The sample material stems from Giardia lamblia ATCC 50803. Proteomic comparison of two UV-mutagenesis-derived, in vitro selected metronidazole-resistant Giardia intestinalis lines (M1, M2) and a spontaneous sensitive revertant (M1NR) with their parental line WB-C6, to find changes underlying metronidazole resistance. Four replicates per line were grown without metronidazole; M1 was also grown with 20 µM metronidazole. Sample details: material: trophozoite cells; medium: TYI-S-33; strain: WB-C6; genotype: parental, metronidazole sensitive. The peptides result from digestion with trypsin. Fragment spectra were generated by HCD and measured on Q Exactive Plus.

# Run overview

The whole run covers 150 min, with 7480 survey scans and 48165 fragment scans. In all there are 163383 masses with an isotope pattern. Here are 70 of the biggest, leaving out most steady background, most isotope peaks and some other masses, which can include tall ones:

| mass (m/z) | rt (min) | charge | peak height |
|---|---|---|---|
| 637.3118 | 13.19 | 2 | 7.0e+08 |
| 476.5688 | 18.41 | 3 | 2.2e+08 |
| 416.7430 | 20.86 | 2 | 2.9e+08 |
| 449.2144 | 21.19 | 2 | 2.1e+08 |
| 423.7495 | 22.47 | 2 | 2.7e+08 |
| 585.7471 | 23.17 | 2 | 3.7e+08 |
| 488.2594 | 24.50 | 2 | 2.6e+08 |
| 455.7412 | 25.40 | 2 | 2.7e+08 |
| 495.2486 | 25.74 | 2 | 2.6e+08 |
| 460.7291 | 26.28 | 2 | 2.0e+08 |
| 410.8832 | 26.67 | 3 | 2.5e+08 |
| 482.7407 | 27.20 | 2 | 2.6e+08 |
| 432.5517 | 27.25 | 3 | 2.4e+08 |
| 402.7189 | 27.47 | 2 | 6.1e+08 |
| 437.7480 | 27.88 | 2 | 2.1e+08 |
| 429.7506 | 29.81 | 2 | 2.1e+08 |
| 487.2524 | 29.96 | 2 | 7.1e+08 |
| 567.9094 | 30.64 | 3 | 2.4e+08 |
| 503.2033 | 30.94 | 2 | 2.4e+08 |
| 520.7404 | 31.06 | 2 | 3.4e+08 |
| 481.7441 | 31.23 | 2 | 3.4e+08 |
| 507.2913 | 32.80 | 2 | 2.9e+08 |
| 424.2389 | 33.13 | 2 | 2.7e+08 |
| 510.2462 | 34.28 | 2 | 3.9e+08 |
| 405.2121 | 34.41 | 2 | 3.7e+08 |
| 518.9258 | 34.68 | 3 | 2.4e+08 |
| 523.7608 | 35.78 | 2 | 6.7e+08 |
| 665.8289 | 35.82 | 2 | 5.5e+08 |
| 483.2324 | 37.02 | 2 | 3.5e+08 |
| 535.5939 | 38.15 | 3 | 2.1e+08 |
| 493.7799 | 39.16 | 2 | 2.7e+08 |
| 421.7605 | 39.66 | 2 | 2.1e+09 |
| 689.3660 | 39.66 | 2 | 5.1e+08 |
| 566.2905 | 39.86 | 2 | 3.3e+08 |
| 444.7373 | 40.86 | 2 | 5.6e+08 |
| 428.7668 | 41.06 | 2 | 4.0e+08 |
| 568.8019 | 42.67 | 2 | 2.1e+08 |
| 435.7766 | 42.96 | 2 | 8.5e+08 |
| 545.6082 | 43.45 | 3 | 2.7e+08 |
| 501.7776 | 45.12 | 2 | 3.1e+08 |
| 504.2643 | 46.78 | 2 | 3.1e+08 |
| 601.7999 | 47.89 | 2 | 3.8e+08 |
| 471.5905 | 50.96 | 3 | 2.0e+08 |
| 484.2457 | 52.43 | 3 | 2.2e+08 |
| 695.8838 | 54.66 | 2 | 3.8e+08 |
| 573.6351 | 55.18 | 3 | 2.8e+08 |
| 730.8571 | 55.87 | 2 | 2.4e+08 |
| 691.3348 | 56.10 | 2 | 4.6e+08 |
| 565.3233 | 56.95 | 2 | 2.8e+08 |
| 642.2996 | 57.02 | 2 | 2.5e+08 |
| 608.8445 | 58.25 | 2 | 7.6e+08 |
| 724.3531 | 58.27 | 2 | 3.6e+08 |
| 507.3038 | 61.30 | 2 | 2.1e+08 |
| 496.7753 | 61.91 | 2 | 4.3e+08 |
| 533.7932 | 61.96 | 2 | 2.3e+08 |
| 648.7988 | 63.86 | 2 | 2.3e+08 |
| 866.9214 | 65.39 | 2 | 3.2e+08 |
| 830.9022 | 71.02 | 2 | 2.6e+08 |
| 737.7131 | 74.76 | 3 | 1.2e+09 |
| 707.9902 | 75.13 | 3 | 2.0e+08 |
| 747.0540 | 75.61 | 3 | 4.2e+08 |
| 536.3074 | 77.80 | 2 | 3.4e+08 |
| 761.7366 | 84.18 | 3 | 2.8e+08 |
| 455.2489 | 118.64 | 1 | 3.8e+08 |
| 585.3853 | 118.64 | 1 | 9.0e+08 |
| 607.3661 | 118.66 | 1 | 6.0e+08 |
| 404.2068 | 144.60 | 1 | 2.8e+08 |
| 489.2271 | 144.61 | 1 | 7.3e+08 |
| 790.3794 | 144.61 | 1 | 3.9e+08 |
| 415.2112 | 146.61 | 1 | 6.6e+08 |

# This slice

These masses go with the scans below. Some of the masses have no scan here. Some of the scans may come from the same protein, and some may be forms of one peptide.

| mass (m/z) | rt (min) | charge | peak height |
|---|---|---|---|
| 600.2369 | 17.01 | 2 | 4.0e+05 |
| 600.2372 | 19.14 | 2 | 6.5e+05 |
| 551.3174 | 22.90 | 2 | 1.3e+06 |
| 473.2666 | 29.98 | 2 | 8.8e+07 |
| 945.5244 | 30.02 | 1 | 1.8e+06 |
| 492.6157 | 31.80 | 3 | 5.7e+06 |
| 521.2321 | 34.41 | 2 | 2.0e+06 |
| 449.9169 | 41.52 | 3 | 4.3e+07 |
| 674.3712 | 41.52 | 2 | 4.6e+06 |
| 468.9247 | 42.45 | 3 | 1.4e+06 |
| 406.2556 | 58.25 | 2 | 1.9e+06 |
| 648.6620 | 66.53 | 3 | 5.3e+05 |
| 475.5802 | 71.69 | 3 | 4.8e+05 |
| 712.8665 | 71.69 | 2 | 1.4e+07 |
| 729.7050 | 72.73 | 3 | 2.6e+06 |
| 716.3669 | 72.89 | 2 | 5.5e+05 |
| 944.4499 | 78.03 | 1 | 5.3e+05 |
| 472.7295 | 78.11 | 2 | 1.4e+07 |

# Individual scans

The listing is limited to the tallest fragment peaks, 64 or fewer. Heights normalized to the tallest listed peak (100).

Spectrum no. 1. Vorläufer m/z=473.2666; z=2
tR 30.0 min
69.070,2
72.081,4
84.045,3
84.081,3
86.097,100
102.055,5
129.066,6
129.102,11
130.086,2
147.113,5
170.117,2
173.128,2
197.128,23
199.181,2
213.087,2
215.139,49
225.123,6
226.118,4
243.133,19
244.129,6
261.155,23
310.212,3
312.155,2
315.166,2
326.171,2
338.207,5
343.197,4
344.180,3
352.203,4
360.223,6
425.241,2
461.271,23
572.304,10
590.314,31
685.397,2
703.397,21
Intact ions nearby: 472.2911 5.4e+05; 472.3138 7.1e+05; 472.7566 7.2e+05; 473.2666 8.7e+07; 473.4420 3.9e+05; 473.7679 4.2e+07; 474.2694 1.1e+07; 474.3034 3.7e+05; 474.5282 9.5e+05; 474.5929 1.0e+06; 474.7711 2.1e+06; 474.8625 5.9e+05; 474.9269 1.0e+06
Annotated peaks:
147.11  y1 +K
261.16  y2 +N
360.22  y3 +V
461.27  y4 +T
590.31  y5 +E
703.40  y6 +I
352.20  y6++
243.13  b2 +EI
129.10  y1-H2O
130.09  y1-NH3
244.13  y2-NH3
343.20  y3-NH3
572.30  y5-H2O
225.12  b2-H2O
338.21  b3-H2O
102.06  a1
215.14  a2
315.17  int. TVN
326.17  int. IET-H2O
344.18  int. IET
72.08  immonium V
84.05  immonium E-H2O
84.08  immonium K-NH3
86.10  immonium L/I
Rank 1: EIIETVNK, 0.99
Protein: Ribosomal protein L27 (GL50803_008462, A8B1T3)

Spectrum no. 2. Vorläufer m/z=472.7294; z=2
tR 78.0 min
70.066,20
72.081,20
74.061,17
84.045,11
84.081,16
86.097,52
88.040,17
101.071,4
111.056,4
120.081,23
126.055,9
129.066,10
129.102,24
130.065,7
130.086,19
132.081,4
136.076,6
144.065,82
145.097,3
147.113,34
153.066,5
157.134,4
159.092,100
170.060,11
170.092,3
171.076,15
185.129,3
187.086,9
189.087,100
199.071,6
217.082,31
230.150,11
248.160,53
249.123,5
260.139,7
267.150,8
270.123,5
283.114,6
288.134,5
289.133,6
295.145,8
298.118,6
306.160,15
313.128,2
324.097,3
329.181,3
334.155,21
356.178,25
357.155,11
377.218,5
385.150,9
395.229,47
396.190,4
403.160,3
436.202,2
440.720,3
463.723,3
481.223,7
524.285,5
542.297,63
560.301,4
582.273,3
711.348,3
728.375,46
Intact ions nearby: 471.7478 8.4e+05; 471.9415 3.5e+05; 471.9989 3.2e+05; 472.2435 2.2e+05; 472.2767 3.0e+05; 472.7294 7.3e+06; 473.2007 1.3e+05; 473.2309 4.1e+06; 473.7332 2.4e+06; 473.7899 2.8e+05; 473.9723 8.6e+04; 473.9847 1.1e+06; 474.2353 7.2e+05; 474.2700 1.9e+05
Annotated peaks:
147.11  y1 +K
248.16  y2 +T
395.23  y3 +F
542.30  y4 +F
728.38  y5 +W
217.08  b2 +DT
403.16  b3 +W
129.10  y1-H2O
130.09  y1-NH3
230.15  y2-H2O
377.22  y3-H2O
524.29  y4-H2O
711.35  y5-NH3
356.18  y5-NH3++
199.07  b2-H2O
385.15  b3-H2O
88.04  a1
189.09  a2
463.72  p-H2O++
249.12  int. FT
260.14  int. TW-CO
267.15  int. FF-CO
270.12  int. TW-H2O
288.13  int. TW
295.15  int. FF
306.16  int. WF-CO
334.16  int. WF
396.19  int. FFT
481.22  int. WFF
582.27  int. TWFF
74.06  immonium T
84.08  immonium K-NH3
120.08  immonium F
159.09  immonium W
Rank 1: DTWFFTK, 0.99
Protein: Ribosomal protein L27 (GL50803_008462, A8B1T3)

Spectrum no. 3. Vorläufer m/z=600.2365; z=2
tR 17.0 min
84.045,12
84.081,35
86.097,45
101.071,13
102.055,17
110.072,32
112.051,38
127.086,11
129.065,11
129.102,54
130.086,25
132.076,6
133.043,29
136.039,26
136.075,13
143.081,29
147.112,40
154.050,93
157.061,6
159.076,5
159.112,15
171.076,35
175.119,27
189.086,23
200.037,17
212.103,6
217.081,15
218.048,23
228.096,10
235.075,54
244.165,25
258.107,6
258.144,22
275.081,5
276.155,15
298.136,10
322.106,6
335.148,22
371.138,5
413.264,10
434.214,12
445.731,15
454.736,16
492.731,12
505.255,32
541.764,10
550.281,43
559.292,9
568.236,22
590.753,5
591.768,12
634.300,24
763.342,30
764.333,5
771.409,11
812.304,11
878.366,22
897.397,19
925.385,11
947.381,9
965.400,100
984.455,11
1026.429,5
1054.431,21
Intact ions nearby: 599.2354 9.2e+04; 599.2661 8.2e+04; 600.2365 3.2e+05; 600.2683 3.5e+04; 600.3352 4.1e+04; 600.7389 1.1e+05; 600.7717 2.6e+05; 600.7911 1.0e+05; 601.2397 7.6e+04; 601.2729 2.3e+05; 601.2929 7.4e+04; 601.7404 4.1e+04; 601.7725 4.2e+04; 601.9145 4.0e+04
Annotated peaks:
175.12  y1 +R
335.15  y2 +C(cam)
434.21  y3 +V
505.26  y4 +A
634.30  y5 +E
763.34  y6 +E
878.37  y7 +D
965.40  y8 +S
235.08  b2 +SM(ox)
322.11  b3 +S
947.38  y8-H2O
171.08  b2-CH4SO
258.11  b3-CH4SO
568.24  p-CH4SO++
84.05  immonium E-H2O
102.06  immonium E
133.04  immonium C(cam)
Rank 1: SM(ox)SDEEAVC(cam)R, 0.99
Protein: Ribosomal protein L27 (GL50803_008462, A8B1T3)

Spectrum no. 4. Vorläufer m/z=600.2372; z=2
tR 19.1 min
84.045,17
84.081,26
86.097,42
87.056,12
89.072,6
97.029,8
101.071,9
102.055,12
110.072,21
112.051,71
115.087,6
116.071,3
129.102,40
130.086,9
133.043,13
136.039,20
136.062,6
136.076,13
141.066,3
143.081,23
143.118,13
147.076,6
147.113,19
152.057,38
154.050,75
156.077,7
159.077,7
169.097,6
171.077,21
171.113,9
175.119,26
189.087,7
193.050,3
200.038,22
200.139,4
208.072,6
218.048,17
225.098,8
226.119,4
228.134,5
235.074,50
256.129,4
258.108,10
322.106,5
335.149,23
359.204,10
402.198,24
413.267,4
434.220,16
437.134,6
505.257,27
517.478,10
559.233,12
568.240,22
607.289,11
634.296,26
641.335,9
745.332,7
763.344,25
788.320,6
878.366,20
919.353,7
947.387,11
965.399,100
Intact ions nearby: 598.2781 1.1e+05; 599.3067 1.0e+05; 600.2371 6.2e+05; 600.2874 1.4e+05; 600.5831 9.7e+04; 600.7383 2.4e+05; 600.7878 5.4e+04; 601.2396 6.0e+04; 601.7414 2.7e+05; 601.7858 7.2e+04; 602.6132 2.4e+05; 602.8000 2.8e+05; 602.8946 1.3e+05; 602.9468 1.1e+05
The same precursor as scan 3, but 2 min later. Shared peaks include scan 3's y1, y2, y3, y4, y5, y6, y7 and y8.
Annotated peaks:
175.12  y1 +R
335.15  y2 +C(cam)
434.22  y3 +V
505.26  y4 +A
634.30  y5 +E
763.34  y6 +E
878.37  y7 +D
965.40  y8 +S
235.07  b2 +SM(ox)
322.11  b3 +S
437.13  b4 +D
745.33  y6-H2O
947.39  y8-H2O
171.08  b2-CH4SO
258.11  b3-CH4SO
568.24  p-CH4SO++
84.05  immonium E-H2O
102.06  immonium E
133.04  immonium C(cam)
Rank 1: SM(ox)SDEEAVC(cam)R, 0.99
Protein: Ribosomal protein L27 (GL50803_008462, A8B1T3)

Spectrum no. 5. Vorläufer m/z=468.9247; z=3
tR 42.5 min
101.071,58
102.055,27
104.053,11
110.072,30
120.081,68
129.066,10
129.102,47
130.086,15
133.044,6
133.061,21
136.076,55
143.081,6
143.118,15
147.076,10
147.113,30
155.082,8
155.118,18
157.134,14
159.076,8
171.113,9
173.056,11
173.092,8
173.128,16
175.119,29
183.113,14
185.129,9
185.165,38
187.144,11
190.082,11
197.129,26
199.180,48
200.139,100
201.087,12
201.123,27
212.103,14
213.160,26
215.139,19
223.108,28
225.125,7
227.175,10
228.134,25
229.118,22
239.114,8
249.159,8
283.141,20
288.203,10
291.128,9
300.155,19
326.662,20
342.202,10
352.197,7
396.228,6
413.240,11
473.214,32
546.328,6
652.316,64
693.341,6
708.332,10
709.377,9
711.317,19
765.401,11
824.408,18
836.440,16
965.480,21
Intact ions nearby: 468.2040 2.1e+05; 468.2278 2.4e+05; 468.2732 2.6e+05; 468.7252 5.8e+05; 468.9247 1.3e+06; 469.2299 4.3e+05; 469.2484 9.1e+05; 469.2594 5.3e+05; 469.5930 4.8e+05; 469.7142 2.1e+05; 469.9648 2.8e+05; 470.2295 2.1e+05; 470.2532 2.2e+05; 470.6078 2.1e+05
Annotated peaks:
175.12  y1 +R
652.32  y5
326.66  y5++
765.40  y6 +L
836.44  y7 +A
965.48  y8 +E
129.07  b1 +(cam)-A
228.13  b2 +V
101.07  a1
200.14  a2
300.16  int. VEA
342.20  int. IVE
413.24  int. IVEA
102.06  immonium E
110.07  immonium H
Rank 1: (cam)-AVIVEALPHNER, 0.80
Protein: Ribosomal protein L27 (GL50803_008462, A8B1T3), if the peptide is right

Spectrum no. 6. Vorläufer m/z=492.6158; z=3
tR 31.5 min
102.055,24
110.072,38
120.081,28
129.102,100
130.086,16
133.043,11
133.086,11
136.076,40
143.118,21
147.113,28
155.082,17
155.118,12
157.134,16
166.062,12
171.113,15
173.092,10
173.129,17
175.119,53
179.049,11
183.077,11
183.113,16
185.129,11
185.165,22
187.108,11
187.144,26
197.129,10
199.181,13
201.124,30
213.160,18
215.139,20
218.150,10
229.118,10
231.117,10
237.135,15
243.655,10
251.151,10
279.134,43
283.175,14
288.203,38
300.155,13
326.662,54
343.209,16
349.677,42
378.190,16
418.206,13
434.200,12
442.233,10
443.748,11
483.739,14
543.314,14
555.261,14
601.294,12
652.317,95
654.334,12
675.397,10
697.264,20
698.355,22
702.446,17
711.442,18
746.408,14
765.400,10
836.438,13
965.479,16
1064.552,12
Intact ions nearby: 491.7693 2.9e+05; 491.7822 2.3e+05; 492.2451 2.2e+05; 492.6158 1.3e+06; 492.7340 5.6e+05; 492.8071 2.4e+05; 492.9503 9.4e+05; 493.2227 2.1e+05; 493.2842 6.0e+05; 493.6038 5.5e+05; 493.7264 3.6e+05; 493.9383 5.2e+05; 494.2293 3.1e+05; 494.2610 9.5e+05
Annotated peaks:
175.12  y1 +R
418.21  y3 +NE
555.26  y4 +H
652.32  y5 +P
326.66  y5++
765.40  y6 +L
836.44  y7 +A
965.48  y8 +E
1064.55  y9 +V
711.44  b7
183.11  b2-NH3
300.16  int. VEA
102.06  immonium E
110.07  immonium H
Rank 1: KAVIVEALPHNER, 0.99
Protein: Ribosomal protein L27 (GL50803_008462, A8B1T3)

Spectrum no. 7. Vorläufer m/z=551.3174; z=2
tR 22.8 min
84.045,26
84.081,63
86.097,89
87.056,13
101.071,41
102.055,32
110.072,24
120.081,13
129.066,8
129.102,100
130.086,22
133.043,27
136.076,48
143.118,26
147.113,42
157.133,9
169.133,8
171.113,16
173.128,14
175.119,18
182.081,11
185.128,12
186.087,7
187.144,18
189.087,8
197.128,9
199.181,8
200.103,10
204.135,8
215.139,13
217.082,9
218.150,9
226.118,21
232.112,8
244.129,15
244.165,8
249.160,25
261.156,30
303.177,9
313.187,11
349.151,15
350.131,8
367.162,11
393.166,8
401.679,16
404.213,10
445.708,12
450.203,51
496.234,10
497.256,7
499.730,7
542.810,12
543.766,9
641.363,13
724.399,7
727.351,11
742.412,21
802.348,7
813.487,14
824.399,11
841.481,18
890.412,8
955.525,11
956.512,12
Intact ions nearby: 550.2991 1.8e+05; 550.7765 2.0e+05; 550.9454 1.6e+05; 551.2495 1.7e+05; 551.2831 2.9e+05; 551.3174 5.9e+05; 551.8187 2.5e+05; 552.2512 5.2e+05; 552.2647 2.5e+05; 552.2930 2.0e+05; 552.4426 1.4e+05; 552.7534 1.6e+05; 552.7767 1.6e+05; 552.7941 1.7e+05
Annotated peaks:
147.11  y1 +K
261.16  y2 +N
641.36  b5
742.41  b6 +T
841.48  b7 +V
955.53  b8 +N
129.10  y1-H2O
130.09  y1-NH3
244.13  y2-NH3
724.40  b6-H2O
813.49  a7
542.81  p-NH3++
84.05  immonium E-H2O
84.08  immonium K-NH3
86.10  immonium L/I
87.06  immonium N
102.06  immonium E
Rank 1: REIIETVNK, 0.75
Protein: Ribosomal protein L27 (GL50803_008462, A8B1T3), if the peptide is right

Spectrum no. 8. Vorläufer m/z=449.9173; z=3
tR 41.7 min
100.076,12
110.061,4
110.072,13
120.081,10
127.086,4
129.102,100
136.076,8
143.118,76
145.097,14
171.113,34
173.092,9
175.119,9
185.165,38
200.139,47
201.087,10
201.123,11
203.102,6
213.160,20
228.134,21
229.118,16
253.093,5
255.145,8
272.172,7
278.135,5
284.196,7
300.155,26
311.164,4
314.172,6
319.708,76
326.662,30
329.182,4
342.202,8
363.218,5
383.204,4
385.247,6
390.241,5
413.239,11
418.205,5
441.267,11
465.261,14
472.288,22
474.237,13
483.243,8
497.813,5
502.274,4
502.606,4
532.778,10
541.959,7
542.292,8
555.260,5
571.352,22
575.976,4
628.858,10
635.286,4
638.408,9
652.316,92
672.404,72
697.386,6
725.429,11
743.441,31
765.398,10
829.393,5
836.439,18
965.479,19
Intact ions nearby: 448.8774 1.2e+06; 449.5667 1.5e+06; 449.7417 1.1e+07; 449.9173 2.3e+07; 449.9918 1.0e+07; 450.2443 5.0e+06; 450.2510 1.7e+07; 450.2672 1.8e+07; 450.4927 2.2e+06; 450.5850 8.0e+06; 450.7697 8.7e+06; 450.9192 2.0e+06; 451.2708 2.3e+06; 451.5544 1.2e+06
Relative to scan 6, the neutral mass is about 128.10 Da lighter. Recurring here: that scan's y1, y3, y4, y5, y5++, y6, y7 and y8.
Annotated peaks:
175.12  y1 +R
418.21  y3 +NE
555.26  y4 +H
278.14  y4++
652.32  y5 +P
326.66  y5++
765.40  y6 +L
383.20  y6++
836.44  y7 +A
965.48  y8 +E
483.24  y8++
532.78  y9++ +V
171.11  b2 +AV
284.20  b3 +I
635.29  y5-NH3
474.24  y8-H2O++
143.12  a2
300.16  int. VEA
314.17  int. EAL
342.20  int. IVE
413.24  int. IVEA
441.27  int. VIVE
110.07  immonium H
Rank 1: AVIVEALPHNER, 0.99
Protein: Ribosomal protein L27 (GL50803_008462, A8B1T3)

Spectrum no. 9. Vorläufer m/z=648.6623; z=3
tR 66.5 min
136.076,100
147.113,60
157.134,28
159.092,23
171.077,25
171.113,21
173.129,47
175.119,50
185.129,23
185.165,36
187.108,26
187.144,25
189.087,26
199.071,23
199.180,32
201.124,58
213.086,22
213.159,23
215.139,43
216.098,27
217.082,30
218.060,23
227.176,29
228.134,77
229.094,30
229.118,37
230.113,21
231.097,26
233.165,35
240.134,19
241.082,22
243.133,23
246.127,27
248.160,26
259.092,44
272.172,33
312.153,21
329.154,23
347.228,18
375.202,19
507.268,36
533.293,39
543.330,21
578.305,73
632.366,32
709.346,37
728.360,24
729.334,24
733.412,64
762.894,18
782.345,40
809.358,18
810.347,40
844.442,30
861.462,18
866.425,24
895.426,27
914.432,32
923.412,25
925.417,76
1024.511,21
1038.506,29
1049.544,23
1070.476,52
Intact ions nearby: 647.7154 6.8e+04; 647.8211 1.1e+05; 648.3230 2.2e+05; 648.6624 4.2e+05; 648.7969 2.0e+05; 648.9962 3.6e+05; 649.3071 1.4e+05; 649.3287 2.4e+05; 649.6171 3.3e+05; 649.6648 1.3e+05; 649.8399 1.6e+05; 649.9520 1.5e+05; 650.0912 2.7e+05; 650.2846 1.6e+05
Annotated peaks:
147.11  y1 +K
248.16  y2 +T
347.23  y3 +V
533.29  y5 +AD
632.37  y6 +V
733.41  y7 +T
861.46  y8 +Q
1049.54  y10 +ST
229.09  b2 +NN
782.35  b6
895.43  b7 +I
844.44  y8-NH3
136.08  immonium Y
Rank 1: NNYKDFISTQTVADVTK, 0.99
Protein: Ribosomal protein L27 (GL50803_008462, A8B1T3)

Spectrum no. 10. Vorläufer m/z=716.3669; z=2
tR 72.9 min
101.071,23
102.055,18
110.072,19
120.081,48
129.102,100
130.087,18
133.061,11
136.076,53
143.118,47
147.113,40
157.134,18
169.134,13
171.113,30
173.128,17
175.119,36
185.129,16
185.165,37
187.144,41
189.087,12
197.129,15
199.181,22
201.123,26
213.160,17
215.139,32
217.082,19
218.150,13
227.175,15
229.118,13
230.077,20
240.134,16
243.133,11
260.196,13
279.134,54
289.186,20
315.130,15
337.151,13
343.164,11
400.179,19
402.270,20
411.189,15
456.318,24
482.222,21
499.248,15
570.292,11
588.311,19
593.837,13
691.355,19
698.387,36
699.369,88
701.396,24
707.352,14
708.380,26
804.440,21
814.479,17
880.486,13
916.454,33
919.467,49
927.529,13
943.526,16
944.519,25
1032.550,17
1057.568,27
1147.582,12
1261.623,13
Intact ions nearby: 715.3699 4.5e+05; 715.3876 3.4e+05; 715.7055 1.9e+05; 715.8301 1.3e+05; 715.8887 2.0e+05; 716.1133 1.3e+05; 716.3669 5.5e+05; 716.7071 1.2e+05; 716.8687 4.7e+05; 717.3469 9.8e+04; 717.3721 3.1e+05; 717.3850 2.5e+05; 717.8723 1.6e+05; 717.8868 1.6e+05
Annotated peaks:
175.12  y1 +R
814.48  y7
1032.55  y9 +M(ox)A
1261.62  y11 +DN
171.11  b2 +LG
400.18  b4 +DN
143.12  a2
101.07  immonium Q
Rank 1: LGDNM(ox)APLQSTLR, 0.45
Protein: Uncharacterized protein (GSB_150259, V6U4T9), if the peptide is right

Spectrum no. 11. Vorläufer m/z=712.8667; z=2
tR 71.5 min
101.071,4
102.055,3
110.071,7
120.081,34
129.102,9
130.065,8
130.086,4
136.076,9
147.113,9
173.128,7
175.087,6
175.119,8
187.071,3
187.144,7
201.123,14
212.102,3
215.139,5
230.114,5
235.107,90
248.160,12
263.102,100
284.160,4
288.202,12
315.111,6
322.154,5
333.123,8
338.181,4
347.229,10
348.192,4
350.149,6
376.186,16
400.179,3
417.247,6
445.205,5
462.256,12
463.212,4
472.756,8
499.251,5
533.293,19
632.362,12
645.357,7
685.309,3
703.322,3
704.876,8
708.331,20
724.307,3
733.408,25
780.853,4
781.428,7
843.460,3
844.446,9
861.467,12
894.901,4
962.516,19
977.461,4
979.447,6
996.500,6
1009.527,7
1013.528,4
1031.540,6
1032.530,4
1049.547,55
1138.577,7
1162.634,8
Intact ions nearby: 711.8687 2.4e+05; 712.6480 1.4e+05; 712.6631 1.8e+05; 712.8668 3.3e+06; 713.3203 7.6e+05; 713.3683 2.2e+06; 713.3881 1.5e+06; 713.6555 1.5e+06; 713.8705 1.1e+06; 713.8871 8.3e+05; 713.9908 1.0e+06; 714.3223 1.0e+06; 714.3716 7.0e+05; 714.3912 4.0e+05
Relative to scan 9, the neutral mass is about 519.25 Da lighter. Shared peaks include that scan's y1, y2, y3, y5, y6, y7, y8 and y10. Shifted by that mass: that scan's b6 to 263.10 (b2 here), b7 to 376.19 (b3 here).
Annotated peaks:
147.11  y1 +K
248.16  y2 +T
347.23  y3 +V
462.26  y4 +D
533.29  y5 +A
632.36  y6 +V
733.41  y7 +T
861.47  y8 +Q
962.52  y9 +T
1049.55  y10 +S
1162.63  y11 +I
263.10  b2 +DF
376.19  b3 +I
129.10  y1-H2O
130.09  y1-NH3
843.46  y8-H2O
844.45  y8-NH3
472.76  y9-H2O++
1031.54  y10-H2O
1032.53  y10-NH3
445.21  b4-H2O
235.11  a2
348.19  a3
173.13  int. IS-CO
187.07  int. AD
201.12  int. IS
212.10  int. TQ-H2O
230.11  int. TQ
101.07  immonium Q
120.08  immonium F
Rank 1: DFISTQTVADVTK, 0.99
Protein: Ribosomal protein L27 (GL50803_008462, A8B1T3)
Another precursor seems to contribute: RGELLPDLDEIR, 2+, precursor 713.39. Ions: y1 175.12, y2 288.20, y3 417.25, y5 645.36, b9 1009.53, b10 1138.58

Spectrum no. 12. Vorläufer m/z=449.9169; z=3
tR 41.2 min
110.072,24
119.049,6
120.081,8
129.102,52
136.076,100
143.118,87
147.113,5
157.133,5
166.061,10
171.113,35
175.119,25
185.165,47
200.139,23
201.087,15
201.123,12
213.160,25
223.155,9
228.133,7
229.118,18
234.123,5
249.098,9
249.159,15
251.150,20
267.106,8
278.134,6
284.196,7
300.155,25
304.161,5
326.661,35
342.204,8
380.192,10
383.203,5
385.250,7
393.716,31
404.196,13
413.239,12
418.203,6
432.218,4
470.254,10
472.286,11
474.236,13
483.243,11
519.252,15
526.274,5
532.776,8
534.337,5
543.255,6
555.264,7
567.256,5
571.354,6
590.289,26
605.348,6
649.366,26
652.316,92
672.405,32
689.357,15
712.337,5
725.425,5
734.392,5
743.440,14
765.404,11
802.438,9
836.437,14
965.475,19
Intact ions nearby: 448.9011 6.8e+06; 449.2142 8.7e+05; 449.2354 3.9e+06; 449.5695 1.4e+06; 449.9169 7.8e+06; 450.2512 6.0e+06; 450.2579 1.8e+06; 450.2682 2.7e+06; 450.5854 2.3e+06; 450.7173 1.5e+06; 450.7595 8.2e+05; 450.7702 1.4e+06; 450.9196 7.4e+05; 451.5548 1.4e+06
The same precursor as scan 8. The peaks in common include scan 8's y5, y5++, y6, y6++, y7, y8, y8++ and y9++.
Annotated peaks:
175.12  y1 +R
304.16  y2 +E
418.20  y3 +N
555.26  y4 +H
278.13  y4++
652.32  y5 +P
326.66  y5++
765.40  y6 +L
383.20  y6++
836.44  y7 +A
965.48  y8 +E
483.24  y8++
532.78  y9++ +V
171.11  b2 +AV
284.20  b3 +I
474.24  y8-H2O++
143.12  a2
300.16  int. VEA
342.20  int. IVE
413.24  int. IVEA
110.07  immonium H
Rank 1: AVIVEALPHNER, 0.99
Protein: Ribosomal protein L27 (GL50803_008462, A8B1T3)
Another precursor seems to contribute: YLEHLVASQER, 3+, precursor 448.90. Ions: y3 432.22, y4 519.25, b4 543.26, y5 590.29, y6 689.36, y7 802.44

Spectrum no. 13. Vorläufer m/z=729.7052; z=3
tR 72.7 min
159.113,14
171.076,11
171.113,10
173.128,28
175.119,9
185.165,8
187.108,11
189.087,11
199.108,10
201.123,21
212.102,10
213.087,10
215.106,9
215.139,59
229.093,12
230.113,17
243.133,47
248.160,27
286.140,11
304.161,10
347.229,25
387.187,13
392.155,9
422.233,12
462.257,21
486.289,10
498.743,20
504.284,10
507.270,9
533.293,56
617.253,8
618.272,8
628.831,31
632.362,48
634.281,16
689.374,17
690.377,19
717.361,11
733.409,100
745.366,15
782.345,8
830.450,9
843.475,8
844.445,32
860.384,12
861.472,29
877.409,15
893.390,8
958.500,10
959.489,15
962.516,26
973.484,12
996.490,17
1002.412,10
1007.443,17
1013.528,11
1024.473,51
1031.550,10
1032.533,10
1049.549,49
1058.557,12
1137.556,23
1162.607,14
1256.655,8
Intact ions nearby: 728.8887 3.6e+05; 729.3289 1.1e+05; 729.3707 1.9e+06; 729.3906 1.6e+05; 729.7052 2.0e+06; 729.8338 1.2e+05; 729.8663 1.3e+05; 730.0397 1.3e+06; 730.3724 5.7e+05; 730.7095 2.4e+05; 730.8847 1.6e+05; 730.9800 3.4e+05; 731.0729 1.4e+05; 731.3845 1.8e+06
Annotated peaks:
248.16  y2 +TK
347.23  y3 +V
462.26  y4 +D
533.29  y5 +A
632.36  y6 +V
733.41  y7 +T
861.47  y8 +Q
962.52  y9 +T
1049.55  y10 +S
243.13  b2 +LE
634.28  b5 +NNY
877.41  b7 +KD
1024.47  b8 +F
1137.56  b9 +I
844.45  y8-NH3
422.23  y8-H2O++
617.25  b5-NH3
860.38  b7-NH3
1007.44  b8-NH3
215.14  a2
171.08  int. ST-H2O
171.11  int. VA
173.13  int. IS-CO
189.09  int. ST
201.12  int. IS
212.10  int. TQ-H2O
229.09  int. NN
230.11  int. TQ
286.14  int. VAD
387.19  int. TVAD
392.16  int. NNY
504.28  int. KDFI
Rank 1: LENNYKDFISTQTVADVTK isolated at M+1, 0.99
Protein: Ribosomal protein L27 (GL50803_008462, A8B1T3)

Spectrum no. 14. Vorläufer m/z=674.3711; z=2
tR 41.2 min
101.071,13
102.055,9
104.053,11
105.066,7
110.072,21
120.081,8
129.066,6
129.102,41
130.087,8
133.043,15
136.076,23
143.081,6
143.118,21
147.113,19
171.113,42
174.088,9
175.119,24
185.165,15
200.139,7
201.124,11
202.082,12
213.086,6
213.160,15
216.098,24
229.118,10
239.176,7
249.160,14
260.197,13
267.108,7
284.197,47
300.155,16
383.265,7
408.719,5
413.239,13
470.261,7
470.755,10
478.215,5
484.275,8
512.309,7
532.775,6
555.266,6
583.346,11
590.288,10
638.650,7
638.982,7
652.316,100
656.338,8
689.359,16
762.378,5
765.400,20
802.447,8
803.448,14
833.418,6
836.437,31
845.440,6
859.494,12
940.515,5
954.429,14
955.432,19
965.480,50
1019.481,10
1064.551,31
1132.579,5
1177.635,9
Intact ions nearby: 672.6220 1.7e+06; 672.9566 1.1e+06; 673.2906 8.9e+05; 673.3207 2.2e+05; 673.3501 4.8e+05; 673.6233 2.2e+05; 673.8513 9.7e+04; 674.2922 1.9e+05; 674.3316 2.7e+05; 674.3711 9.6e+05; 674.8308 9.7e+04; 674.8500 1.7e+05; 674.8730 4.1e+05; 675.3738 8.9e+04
The same neutral mass as scan 12, at another charge and at about the same time. Shared peaks include that scan's b3, y1, y4, y5, y6, y7, y8 and y9++.
Annotated peaks:
175.12  y1 +R
555.27  y4 +HNE
652.32  y5 +P
765.40  y6 +L
836.44  y7 +A
965.48  y8 +E
1064.55  y9 +V
532.78  y9++
1177.64  y10 +I
171.11  b2 +AV
284.20  b3 +I
383.27  b4 +V
512.31  b5 +E
583.35  b6 +A
143.12  a2
185.17  int. VI-CO
201.12  int. VE-CO
213.16  int. VI
229.12  int. VE
300.16  int. VEA
413.24  int. IVEA
102.06  immonium E
110.07  immonium H
Rank 1: AVIVEALPHNER, 0.99
Protein: Ribosomal protein L27 (GL50803_008462, A8B1T3)
Another precursor seems to contribute: YLEHLVASQER, 2+, precursor 672.85. Ions: y5 590.29, b5 656.34, y6 689.36, y7 802.45

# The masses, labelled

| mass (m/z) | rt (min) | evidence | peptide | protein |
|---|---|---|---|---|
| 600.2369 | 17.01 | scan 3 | SM(ox)SDEEAVC(cam)R | Ribosomal protein L27 (A8B1T3) |
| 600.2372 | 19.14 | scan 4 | SM(ox)SDEEAVC(cam)R | Ribosomal protein L27 (A8B1T3) |
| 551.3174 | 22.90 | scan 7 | REIIETVNK (uncertain) | Ribosomal protein L27 (A8B1T3), if the peptide is right |
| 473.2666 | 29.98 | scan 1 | EIIETVNK | Ribosomal protein L27 (A8B1T3) |
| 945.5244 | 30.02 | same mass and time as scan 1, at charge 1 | EIIETVNK | Ribosomal protein L27 (A8B1T3) |
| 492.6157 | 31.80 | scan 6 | KAVIVEALPHNER | Ribosomal protein L27 (A8B1T3) |
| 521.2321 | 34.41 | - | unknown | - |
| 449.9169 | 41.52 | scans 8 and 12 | AVIVEALPHNER | Ribosomal protein L27 (A8B1T3) |
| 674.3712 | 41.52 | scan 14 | AVIVEALPHNER | Ribosomal protein L27 (A8B1T3) |
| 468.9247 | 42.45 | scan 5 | (cam)-AVIVEALPHNER (uncertain) | Ribosomal protein L27 (A8B1T3), if the peptide is right |
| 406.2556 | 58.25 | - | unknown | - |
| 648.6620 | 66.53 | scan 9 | NNYKDFISTQTVADVTK | Ribosomal protein L27 (A8B1T3) |
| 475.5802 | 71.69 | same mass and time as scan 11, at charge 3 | DFISTQTVADVTK | Ribosomal protein L27 (A8B1T3) |
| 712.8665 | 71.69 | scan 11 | DFISTQTVADVTK | Ribosomal protein L27 (A8B1T3) |
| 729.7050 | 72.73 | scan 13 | LENNYKDFISTQTVADVTK isolated at M+1 | Ribosomal protein L27 (A8B1T3) |
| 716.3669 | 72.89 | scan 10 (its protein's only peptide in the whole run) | LGDNM(ox)APLQSTLR (only a guess) | Uncharacterized protein (V6U4T9), if the peptide is right (rests on one peptide) |
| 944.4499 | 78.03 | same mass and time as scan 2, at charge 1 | DTWFFTK | Ribosomal protein L27 (A8B1T3) |
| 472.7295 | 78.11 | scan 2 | DTWFFTK | Ribosomal protein L27 (A8B1T3) |

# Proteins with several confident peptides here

- Scans 1, 2, 3, 4, 6, 8, 9, 11, 12, 13 and 14: 8 peptides of Ribosomal protein L27 (GL50803_008462, A8B1T3). These scans cover residues 23-35, 54-63, 85-103, 106-113 and 124-130 of its 135 residues. Scans 5 and 7 may belong here too.